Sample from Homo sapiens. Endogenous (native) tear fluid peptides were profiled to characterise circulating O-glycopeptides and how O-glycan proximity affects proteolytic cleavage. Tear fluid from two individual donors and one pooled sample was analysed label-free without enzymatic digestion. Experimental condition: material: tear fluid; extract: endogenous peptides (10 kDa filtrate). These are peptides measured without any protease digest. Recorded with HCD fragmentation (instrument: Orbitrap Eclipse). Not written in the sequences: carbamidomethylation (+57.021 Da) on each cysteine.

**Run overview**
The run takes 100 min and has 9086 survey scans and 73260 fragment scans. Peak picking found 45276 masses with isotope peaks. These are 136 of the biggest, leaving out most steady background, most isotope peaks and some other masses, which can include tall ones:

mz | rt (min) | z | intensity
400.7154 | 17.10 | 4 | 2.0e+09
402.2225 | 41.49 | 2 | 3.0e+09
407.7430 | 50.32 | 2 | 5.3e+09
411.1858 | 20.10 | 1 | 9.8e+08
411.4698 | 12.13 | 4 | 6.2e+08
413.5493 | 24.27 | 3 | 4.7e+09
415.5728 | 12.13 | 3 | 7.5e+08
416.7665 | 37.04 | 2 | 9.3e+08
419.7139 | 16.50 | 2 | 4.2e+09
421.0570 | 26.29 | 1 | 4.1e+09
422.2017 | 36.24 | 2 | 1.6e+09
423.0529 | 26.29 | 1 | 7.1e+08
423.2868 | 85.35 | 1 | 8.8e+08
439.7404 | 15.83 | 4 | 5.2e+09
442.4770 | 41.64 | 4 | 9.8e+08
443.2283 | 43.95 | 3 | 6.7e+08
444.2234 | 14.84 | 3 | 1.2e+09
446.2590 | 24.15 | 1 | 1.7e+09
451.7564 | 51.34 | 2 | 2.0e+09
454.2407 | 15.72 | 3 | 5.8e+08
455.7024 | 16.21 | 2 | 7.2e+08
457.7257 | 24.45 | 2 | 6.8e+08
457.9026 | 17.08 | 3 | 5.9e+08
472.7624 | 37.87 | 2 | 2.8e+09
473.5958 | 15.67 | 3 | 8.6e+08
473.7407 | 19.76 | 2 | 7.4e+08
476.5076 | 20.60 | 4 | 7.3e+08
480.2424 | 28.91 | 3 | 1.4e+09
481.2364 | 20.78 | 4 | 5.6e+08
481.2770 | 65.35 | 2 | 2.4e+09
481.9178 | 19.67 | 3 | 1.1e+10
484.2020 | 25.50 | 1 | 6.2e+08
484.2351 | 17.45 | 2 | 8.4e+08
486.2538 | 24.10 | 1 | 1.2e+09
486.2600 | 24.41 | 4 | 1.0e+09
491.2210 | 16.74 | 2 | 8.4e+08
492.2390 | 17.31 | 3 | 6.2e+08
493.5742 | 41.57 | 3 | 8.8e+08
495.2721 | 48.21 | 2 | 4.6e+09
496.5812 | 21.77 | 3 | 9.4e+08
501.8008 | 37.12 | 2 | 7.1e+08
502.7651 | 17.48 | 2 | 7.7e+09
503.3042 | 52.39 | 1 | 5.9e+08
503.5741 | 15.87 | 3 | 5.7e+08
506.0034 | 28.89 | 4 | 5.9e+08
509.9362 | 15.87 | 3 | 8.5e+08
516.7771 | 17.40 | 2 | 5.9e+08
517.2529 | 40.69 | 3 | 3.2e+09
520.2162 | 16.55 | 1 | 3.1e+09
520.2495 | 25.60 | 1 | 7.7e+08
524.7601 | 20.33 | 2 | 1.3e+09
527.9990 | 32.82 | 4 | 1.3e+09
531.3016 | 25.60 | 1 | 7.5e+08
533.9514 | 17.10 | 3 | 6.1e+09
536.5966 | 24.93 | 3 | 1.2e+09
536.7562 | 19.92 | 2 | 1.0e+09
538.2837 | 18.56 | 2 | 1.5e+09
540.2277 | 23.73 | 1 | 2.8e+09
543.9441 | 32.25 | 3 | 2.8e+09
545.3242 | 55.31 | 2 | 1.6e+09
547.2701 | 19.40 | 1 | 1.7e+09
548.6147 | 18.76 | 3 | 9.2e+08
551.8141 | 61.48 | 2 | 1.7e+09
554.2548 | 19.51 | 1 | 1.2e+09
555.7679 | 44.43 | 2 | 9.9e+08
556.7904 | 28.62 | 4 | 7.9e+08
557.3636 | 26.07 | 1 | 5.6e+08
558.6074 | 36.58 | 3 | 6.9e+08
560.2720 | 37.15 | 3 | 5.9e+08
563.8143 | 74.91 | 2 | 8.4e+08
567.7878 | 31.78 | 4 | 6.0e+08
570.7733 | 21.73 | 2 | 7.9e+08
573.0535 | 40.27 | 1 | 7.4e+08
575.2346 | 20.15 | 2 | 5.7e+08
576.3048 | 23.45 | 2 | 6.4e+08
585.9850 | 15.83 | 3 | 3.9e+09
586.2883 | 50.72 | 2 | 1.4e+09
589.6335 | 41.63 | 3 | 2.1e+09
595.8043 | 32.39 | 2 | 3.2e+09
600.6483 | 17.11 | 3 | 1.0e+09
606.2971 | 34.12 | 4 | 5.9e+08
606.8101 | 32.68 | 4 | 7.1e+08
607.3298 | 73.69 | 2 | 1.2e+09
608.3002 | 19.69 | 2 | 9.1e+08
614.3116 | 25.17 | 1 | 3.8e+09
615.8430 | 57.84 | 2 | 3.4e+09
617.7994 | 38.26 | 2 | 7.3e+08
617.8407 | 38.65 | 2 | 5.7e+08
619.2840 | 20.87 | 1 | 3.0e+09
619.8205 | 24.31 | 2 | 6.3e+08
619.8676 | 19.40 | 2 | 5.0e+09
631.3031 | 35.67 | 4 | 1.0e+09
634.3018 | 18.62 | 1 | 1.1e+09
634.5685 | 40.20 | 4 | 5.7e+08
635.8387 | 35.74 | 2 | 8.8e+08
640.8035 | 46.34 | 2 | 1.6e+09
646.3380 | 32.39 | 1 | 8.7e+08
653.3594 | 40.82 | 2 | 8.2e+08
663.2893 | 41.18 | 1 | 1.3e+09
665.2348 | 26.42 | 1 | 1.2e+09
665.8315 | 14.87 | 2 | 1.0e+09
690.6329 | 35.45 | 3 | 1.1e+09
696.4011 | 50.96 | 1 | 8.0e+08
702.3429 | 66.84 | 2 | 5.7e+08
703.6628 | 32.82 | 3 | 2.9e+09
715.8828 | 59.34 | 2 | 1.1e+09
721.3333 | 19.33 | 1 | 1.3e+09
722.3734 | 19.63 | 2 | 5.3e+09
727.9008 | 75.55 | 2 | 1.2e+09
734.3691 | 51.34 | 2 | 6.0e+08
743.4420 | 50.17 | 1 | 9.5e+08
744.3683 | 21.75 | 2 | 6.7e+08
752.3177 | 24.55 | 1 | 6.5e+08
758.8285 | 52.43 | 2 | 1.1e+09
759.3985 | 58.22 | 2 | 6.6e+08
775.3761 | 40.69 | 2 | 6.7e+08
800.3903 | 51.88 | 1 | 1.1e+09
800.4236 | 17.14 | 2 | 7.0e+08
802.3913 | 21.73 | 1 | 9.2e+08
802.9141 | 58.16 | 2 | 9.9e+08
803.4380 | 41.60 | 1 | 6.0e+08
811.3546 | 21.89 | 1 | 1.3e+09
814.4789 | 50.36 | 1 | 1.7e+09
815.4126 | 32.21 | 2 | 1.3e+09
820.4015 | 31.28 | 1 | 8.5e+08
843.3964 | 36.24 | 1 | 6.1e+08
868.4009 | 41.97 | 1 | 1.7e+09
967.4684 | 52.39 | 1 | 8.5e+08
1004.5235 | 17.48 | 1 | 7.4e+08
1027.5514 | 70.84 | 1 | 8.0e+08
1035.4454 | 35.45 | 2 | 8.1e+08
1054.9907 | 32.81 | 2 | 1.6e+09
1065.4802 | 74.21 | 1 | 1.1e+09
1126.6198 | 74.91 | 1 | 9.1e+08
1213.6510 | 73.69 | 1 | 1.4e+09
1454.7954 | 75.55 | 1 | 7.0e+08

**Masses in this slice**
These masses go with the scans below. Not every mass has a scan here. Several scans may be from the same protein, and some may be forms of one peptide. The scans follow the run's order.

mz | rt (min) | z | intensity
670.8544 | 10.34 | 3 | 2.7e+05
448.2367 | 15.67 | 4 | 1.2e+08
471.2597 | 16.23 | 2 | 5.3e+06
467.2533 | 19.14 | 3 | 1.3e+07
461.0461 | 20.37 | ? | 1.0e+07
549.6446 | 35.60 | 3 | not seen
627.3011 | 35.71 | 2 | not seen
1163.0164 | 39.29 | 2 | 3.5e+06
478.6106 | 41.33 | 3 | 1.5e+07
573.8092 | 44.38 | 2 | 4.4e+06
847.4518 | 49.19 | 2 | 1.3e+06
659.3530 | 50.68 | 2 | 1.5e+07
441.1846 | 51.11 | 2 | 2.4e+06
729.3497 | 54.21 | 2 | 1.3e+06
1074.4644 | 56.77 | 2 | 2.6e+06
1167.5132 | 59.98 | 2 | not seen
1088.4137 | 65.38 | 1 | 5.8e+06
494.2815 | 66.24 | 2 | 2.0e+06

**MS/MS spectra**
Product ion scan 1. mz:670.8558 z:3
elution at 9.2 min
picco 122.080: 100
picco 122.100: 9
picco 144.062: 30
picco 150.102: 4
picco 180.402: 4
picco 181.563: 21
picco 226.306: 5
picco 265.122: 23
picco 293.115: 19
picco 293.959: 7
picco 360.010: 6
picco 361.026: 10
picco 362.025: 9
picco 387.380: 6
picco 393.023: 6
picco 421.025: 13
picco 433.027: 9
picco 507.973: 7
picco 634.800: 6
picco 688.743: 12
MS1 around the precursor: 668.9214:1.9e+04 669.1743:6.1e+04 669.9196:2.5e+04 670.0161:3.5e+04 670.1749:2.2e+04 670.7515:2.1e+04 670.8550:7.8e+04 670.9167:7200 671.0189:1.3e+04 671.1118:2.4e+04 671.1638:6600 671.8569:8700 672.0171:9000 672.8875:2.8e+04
Fragment ions: -
Ranked matches: no reliable match

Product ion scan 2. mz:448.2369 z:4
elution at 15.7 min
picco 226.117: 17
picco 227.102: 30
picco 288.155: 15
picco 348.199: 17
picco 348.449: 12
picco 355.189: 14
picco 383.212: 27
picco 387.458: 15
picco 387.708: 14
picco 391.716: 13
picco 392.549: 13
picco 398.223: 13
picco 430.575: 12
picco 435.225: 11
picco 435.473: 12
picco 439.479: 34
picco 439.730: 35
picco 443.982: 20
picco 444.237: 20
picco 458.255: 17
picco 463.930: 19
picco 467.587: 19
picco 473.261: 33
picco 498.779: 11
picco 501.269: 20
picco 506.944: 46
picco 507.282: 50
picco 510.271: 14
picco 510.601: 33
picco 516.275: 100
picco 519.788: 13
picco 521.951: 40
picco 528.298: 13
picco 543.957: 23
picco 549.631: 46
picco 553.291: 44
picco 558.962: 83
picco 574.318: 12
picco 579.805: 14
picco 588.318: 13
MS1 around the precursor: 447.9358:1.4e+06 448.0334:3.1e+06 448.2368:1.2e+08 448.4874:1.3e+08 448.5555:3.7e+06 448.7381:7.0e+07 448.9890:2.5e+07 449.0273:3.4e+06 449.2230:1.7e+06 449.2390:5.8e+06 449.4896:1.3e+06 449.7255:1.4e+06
Fragment ions: {"y4": 444.237, "y5 +G": 501.269, "b3 +AYI": 348.199, "precursor-NH3⁴⁺": 443.982}
Ranked matches:
* AYIIEQAGGLATTGTQPV, probability 0.60

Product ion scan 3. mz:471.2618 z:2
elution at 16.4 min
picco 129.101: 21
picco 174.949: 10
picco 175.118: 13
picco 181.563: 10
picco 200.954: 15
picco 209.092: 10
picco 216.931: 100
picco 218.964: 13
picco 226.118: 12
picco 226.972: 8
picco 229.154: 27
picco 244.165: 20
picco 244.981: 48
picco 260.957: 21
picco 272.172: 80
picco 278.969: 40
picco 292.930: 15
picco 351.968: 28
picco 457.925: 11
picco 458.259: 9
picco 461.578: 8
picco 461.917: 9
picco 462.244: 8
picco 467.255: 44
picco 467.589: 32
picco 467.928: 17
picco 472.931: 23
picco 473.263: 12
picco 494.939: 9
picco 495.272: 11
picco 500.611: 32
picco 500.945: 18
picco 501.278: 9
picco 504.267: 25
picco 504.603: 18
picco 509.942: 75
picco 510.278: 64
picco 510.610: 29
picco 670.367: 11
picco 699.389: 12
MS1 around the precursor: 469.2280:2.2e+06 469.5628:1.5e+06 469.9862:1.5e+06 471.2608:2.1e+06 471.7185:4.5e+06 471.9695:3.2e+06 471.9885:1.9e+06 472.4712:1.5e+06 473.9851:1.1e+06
Fragment ions: -
Ranked matches: none found

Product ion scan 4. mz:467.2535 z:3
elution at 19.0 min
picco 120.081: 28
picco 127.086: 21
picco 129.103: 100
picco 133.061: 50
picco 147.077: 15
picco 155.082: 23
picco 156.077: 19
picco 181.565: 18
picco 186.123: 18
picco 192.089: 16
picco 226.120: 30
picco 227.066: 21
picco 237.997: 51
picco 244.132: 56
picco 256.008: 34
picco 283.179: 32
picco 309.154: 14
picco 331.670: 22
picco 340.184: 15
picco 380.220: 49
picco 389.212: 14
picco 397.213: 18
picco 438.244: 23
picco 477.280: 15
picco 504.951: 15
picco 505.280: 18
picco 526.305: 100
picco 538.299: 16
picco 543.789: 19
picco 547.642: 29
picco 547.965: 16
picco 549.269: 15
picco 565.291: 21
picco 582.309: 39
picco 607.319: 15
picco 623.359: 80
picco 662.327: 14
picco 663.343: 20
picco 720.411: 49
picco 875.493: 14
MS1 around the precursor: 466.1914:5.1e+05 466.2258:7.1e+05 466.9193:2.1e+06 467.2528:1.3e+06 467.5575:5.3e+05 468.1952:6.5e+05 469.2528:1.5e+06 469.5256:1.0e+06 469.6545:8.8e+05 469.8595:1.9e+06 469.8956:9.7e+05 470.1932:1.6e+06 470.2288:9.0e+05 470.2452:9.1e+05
Fragment ions: {"y7²⁺": 389.212, "b3 +VSG": 244.132, "b6 +KPG": 526.305, "b7 +P": 623.359, "b8 +P": 720.411, "y6-NH3": 663.343, "b3-H2O": 226.120, "b9-H2O²⁺": 380.220, "internal GKP": 283.179, "immonium F": 120.081}
Ranked matches:
* VSGKPGPPGFMGIR, probability 0.90

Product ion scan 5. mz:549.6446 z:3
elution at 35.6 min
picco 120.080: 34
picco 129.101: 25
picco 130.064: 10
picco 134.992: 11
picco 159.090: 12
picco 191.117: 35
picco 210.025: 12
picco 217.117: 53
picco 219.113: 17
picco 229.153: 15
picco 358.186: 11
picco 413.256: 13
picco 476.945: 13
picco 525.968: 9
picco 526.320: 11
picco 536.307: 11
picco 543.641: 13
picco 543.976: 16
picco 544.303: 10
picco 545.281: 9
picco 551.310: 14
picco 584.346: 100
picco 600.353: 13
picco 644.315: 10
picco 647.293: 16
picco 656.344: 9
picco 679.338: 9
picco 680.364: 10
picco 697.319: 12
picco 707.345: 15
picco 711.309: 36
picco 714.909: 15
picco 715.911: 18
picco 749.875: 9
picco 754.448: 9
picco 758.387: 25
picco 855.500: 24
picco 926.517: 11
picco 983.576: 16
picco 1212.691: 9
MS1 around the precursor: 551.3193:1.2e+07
Fragment ions: {"y2 +PT": 217.117, "y10²⁺": 536.307, "y11²⁺ +K": 600.353, "y13²⁺ +TQ": 714.909, "y13³⁺": 476.945, "y14³⁺ +F": 525.968, "b2 +AF": 219.113, "b13²⁺": 715.911, "a2": 191.117, "precursor-H2O³⁺": 543.641, "precursor-NH3³⁺": 543.976, "immonium F": 120.080}
Ranked matches:
* AFTQKTIDRLAGKPT, probability 0.90

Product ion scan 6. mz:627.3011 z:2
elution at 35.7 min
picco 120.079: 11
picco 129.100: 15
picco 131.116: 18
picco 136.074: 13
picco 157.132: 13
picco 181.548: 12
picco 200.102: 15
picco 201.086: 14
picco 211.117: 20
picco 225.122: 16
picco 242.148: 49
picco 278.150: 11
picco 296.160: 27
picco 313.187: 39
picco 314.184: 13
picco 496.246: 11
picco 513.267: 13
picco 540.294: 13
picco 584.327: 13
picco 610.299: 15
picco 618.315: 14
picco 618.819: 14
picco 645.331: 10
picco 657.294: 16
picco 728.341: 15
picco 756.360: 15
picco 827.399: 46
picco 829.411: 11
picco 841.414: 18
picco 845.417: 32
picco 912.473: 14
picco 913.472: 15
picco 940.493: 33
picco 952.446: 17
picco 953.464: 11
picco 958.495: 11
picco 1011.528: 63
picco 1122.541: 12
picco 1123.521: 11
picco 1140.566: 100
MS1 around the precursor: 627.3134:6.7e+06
Fragment ions: -
Ranked matches: unknown

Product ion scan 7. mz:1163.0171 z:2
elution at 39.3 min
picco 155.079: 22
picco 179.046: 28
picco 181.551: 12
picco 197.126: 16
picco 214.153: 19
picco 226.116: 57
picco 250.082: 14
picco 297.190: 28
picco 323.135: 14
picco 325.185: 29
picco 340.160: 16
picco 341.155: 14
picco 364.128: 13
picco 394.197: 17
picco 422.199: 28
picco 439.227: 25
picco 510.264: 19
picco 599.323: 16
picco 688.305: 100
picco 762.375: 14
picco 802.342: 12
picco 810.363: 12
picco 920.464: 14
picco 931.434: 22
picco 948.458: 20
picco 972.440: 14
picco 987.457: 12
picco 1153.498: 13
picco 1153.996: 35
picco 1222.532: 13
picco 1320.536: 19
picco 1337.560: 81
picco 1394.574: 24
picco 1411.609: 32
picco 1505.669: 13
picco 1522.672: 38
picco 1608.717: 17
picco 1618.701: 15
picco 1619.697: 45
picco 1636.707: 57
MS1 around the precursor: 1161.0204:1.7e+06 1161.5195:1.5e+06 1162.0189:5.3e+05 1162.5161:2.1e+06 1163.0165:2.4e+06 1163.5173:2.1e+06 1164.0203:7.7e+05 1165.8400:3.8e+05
Fragment ions: -
Ranked matches: no confident match

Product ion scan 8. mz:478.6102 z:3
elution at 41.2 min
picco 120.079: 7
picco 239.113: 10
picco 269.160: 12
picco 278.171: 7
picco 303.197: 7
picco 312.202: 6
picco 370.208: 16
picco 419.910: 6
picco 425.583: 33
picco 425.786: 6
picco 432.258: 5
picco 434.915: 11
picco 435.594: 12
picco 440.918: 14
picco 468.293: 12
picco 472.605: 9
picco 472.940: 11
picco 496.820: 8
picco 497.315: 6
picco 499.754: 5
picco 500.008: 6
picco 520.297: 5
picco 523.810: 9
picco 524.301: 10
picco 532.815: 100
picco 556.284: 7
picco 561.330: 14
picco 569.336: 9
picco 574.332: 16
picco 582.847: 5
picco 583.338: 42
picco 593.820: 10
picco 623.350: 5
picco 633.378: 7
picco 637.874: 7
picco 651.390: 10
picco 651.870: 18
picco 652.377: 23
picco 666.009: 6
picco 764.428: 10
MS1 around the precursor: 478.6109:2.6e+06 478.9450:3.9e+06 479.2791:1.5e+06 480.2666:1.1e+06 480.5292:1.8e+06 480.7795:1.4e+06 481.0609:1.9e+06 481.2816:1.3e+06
Fragment ions: {"y2 +HL": 269.160, "y3 +T": 370.208, "b4²⁺": 278.171, "b9²⁺": 532.815, "b10²⁺ +T": 583.338, "b11²⁺ +H": 651.870, "b5-NH3": 651.390, "b9-H2O²⁺": 523.810, "b9-NH3²⁺": 524.301, "b10-H2O²⁺": 574.332, "precursor-H2O³⁺": 472.605, "precursor-NH3³⁺": 472.940, "internal TH": 239.113, "b11²⁺ M+1": 652.377}
Ranked matches:
* ELRRIPIADTHL, probability 0.90

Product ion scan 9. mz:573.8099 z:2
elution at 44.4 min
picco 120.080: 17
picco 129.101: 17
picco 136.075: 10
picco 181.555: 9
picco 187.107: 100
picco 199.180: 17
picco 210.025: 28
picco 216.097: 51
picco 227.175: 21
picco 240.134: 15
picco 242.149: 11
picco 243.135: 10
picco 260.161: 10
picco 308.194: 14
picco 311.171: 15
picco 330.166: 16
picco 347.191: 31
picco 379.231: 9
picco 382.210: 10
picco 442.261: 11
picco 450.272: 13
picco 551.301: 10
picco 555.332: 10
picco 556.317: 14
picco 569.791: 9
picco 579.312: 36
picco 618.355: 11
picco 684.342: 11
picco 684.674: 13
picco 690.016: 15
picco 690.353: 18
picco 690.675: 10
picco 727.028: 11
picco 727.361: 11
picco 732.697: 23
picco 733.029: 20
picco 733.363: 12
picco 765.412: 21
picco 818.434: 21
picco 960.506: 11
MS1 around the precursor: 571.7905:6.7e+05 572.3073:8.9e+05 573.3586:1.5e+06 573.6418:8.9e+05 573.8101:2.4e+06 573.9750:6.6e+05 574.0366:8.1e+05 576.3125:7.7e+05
Fragment ions: -
Ranked matches: none found

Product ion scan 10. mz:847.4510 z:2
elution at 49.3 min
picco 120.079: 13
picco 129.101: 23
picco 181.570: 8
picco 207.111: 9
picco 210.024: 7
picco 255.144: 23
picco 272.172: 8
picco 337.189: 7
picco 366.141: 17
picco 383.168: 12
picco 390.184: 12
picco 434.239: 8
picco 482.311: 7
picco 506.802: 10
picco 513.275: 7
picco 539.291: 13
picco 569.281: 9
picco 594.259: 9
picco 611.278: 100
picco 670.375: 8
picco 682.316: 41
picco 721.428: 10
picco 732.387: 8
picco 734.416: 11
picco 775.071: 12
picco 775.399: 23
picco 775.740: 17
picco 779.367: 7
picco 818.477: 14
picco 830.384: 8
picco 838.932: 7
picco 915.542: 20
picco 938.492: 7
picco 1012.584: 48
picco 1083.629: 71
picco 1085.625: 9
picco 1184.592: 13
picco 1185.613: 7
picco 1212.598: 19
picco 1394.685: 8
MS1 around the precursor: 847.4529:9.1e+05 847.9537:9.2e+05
Fragment ions: {"y2 +PR": 272.172, "y4 +PL": 482.311, "y7 +PAA": 721.428, "y8 +P": 818.477, "y9 +P": 915.542, "y10 +P": 1012.584, "y10²⁺": 506.802, "y11 +A": 1083.629, "y14²⁺ +RLD": 734.416, "b3 +(-17.03)-QDR": 383.168, "b5 +LD": 611.278, "b6 +A": 682.316, "b7 +P": 779.367, "b12": 1212.598, "y2-NH3": 255.144, "b3-NH3": 366.141, "b5-NH3": 594.259, "precursor-NH3²⁺": 838.932, "internal PPAA": 337.189, "internal PPPAA": 434.239}
Ranked matches:
* (-17.03)-QDRLDAPPPPAAPLPR, probability 0.99

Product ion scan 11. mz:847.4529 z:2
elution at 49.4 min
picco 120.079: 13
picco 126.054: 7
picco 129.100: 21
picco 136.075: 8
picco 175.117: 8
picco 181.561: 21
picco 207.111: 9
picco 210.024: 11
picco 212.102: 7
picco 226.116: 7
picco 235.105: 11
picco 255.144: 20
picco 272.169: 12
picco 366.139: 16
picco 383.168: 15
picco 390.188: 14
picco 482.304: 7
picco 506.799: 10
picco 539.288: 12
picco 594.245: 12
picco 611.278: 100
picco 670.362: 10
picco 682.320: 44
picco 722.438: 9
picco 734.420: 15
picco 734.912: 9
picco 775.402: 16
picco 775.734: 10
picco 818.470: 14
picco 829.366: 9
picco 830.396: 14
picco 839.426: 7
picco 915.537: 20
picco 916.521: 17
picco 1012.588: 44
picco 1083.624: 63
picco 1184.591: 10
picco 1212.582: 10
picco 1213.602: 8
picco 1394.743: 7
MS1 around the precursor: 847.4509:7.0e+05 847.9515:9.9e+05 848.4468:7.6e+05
Same precursor as scan 10 and at about the same time. The peaks in common include that scan's y2, y4, y8, y9, y10, y10²⁺, y11 and y14²⁺.
Fragment ions: {"y1 +R": 175.117, "y2 +P": 272.169, "y4 +PL": 482.304, "y8": 818.470, "y9 +P": 915.537, "y10 +P": 1012.588, "y10²⁺": 506.799, "y11 +A": 1083.624, "y14²⁺ +RLD": 734.420, "b3 +(-17.03)-QDR": 383.168, "b5 +LD": 611.278, "b6 +A": 682.320, "b12": 1212.582, "y2-NH3": 255.144, "b3-NH3": 366.139, "b5-NH3": 594.245, "a12": 1184.591}
Ranked matches:
* (-17.03)-QDRLDAPPPPAAPLPR, probability 0.99

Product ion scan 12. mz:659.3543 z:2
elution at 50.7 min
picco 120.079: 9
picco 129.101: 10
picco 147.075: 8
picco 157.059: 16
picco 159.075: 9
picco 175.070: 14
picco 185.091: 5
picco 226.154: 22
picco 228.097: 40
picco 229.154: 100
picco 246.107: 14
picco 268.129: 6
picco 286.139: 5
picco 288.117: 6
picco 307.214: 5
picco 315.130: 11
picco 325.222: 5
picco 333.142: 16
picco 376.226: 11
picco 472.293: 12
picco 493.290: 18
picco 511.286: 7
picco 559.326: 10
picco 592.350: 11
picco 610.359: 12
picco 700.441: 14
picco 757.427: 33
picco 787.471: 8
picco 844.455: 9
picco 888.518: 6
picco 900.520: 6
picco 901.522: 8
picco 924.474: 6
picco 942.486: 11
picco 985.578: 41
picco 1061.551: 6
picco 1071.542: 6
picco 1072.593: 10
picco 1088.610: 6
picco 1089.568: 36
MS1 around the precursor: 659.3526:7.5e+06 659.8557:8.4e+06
Fragment ions: {"y2 +PL": 229.154, "y3 +F": 376.226, "y6 +PKV": 700.441, "y7 +S": 787.471, "y8 +T": 888.518, "y9 +P": 985.578, "y9²⁺": 493.290, "y10 +S": 1072.593, "b2 +SS": 175.070, "b3 +A": 246.107, "b4 +S": 333.142, "b10": 942.486, "b11 +F": 1089.568, "b2-H2O": 157.059, "b3-H2O": 228.097, "b4-H2O": 315.130, "b10-H2O": 924.474, "b11-H2O": 1071.542, "a2": 147.075, "internal SA": 159.075, "internal SP": 185.091, "internal PK": 226.154, "internal SPT-H2O": 268.129, "internal SPT": 286.139, "internal PKV": 325.222, "internal PKVF": 472.293, "internal PTSPK": 511.286, "internal PTSPKV": 610.359, "immonium F": 120.079}
Ranked matches:
* SSASPTSPKVFPL, probability 0.99

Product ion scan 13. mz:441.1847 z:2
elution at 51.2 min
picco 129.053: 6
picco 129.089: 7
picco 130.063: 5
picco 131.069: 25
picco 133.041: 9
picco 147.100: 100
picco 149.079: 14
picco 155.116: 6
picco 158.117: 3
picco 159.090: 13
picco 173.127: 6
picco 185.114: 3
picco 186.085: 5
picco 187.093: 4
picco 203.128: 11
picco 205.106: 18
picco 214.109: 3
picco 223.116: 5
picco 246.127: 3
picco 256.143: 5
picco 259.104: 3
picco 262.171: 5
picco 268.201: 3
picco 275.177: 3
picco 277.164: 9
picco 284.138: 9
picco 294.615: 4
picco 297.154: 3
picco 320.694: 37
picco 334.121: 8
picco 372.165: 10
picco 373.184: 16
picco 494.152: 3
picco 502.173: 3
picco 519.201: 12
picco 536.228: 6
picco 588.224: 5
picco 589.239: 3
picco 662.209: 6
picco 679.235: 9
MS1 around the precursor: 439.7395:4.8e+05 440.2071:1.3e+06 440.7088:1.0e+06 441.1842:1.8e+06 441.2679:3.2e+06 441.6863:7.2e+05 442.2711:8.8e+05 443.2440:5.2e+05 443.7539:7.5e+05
Fragment ions: -
Ranked matches: unassigned

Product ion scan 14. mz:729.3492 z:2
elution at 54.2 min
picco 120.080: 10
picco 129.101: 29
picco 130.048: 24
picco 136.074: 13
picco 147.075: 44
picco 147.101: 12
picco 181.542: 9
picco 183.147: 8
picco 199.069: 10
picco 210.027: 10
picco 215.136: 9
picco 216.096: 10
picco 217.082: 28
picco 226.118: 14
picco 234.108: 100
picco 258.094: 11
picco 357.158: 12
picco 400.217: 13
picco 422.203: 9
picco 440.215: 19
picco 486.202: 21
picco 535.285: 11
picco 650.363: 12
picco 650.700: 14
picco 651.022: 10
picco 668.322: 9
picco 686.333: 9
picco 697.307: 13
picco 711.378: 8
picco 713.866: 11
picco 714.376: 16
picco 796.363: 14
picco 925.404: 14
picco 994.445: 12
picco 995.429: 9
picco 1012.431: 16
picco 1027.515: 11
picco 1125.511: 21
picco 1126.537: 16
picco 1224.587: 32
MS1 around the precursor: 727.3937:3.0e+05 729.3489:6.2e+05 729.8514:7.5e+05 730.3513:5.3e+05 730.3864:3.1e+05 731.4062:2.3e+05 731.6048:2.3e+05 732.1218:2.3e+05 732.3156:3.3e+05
Fragment ions: {"y1 +Q": 147.075, "y2 +S": 234.108, "b4": 440.215, "b6 +PC": 697.307, "b7 +V": 796.363, "b8 +E": 925.404, "b9 +S": 1012.431, "b10 +L": 1125.511, "b11 +V": 1224.587, "y1-NH3": 130.048, "y2-H2O": 216.096, "y2-NH3": 217.082, "b4-H2O": 422.203, "b9-H2O": 994.445, "b9-NH3": 995.429, "internal PCV": 357.158, "internal EPCV": 486.202}
Ranked matches:
* (-17.03)-QAKEPCVESLVSQ, probability 0.99

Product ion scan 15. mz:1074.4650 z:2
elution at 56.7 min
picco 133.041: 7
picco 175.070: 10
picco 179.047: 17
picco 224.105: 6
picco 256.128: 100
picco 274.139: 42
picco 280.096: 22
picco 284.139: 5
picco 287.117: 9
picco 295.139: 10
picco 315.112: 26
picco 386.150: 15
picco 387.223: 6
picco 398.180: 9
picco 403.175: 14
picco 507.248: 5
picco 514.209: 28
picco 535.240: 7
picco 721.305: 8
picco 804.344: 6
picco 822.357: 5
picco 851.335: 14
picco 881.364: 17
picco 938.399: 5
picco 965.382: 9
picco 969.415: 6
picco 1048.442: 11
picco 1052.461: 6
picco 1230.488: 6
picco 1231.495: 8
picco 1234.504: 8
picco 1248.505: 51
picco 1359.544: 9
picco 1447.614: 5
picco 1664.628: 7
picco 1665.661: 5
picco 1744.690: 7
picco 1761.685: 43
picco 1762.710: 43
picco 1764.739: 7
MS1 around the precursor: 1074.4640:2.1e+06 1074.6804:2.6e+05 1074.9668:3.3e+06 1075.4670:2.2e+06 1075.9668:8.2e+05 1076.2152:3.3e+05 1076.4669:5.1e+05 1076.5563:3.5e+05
Fragment ions: {"y1 +C": 179.047, "y2 +T": 280.096, "y7": 851.335, "y8 +N": 965.382, "y10 +PW": 1248.505, "y12 +AQ": 1447.614, "y14 +GC": 1664.628, "y15 +P": 1761.685, "y15²⁺": 881.364, "b2 +SS": 175.070, "b3 +V": 274.139, "b4 +L": 387.223, "y10-H2O": 1230.488, "y10-NH3": 1231.495, "y11-NH3": 1359.544, "y15-NH3": 1744.690, "b3-H2O": 256.128, "internal PW": 284.139, "internal PGC": 315.112, "internal PGCA": 386.150, "internal PWN": 398.180, "internal PGCAQ": 514.209, "internal PWNH": 535.240, "internal PWNHGE": 721.305, "immonium C(cam)": 133.041}
Ranked matches:
* SSVLPGCAQPWNHGETFTC, probability 0.99

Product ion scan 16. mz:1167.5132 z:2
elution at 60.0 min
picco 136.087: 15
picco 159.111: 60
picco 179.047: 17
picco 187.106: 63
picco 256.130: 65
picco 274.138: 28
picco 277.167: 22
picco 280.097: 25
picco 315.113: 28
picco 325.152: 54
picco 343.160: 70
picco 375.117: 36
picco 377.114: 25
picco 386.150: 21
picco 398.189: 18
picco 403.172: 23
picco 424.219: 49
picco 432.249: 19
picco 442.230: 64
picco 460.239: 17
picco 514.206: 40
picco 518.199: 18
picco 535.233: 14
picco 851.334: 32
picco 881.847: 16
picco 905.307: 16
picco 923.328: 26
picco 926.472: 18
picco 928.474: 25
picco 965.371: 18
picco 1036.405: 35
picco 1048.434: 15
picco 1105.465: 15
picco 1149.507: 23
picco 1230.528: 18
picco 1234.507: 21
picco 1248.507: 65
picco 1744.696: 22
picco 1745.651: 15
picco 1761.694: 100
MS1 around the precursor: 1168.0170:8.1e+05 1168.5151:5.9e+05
Against scan 15, the neutral mass is about 186.10 Da heavier. Recurring here: scan 15's y1, y2, y7, y8, y10 and y15. Moved by the same mass: that scan's b3 to 460.239 (b5 here).
Fragment ions: {"y1 +C": 179.047, "y2 +T": 280.097, "y7": 851.334, "y8 +N": 965.371, "y10 +PW": 1248.507, "y15": 1761.694, "b2 +SV": 187.106, "b3 +S": 274.138, "b5 +SV": 460.239, "y15-NH3": 1744.696, "b3-H2O": 256.130, "b4-H2O": 343.160, "b5-H2O": 442.230, "a2": 159.111, "internal PGC": 315.113, "internal PGCA": 386.150, "internal PGCAQ": 514.206}
Ranked matches:
* SVSSVLPGCAQPWNHGETFTC, probability 0.90

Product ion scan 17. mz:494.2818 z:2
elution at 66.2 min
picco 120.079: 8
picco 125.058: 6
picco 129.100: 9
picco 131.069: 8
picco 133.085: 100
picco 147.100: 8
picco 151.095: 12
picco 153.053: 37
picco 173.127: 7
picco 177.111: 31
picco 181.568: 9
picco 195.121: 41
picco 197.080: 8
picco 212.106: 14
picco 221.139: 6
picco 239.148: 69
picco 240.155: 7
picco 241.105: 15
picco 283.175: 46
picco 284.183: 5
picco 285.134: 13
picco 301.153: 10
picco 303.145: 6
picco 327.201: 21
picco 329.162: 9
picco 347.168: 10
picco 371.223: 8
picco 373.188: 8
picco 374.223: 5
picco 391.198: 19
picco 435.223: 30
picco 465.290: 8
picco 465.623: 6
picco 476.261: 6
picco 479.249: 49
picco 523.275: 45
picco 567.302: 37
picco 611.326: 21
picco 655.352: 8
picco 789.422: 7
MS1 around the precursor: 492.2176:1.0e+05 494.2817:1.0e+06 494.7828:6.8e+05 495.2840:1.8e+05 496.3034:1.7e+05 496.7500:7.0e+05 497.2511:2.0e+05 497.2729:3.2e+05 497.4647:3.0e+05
Fragment ions: -
Ranked matches: no confident match

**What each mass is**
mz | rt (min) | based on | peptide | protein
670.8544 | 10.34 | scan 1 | unassigned | -
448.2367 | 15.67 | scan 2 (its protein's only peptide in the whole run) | AYIIEQAGGLATTGTQPV (uncertain) | FBP2, if the peptide is right (rests on one peptide)
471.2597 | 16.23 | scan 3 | unassigned | -
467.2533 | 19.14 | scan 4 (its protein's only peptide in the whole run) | VSGKPGPPGFMGIR | COL4A6 (rests on one peptide)
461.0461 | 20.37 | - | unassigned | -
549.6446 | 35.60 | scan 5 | AFTQKTIDRLAGKPT | Immunoglobulin alpha-2 heavy chain (P0DOX2)
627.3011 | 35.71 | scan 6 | unassigned | -
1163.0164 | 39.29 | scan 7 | unassigned | -
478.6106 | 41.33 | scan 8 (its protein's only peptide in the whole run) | ELRRIPIADTHL | ADGRV1 (rests on one peptide)
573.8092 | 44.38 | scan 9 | unassigned | -
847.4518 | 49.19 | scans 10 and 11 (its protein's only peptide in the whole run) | (-17.03)-QDRLDAPPPPAAPLPR | SORT1 (rests on one peptide)
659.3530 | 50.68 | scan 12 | SSASPTSPKVFPL | Immunoglobulin alpha-2 heavy chain (P0DOX2)
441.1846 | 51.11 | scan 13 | unassigned | -
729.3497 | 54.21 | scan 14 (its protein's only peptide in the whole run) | (-17.03)-QAKEPCVESLVSQ | APOA2 (rests on one peptide)
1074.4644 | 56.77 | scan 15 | SSVLPGCAQPWNHGETFTC | Immunoglobulin alpha-2 heavy chain (P0DOX2) (or a close relative)
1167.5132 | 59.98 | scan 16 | SVSSVLPGCAQPWNHGETFTC | Immunoglobulin alpha-2 heavy chain (P0DOX2) (or a close relative)
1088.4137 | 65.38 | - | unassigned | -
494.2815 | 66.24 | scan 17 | unassigned | -

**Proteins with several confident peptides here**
- Scans 5, 12, 15 and 16: 4 peptides of Immunoglobulin alpha-2 heavy chain (P0DOX2). These scans cover residues 114-126, 286-306 and 425-439 of its 455 residues. 2 of the peptides could also come from a close relative.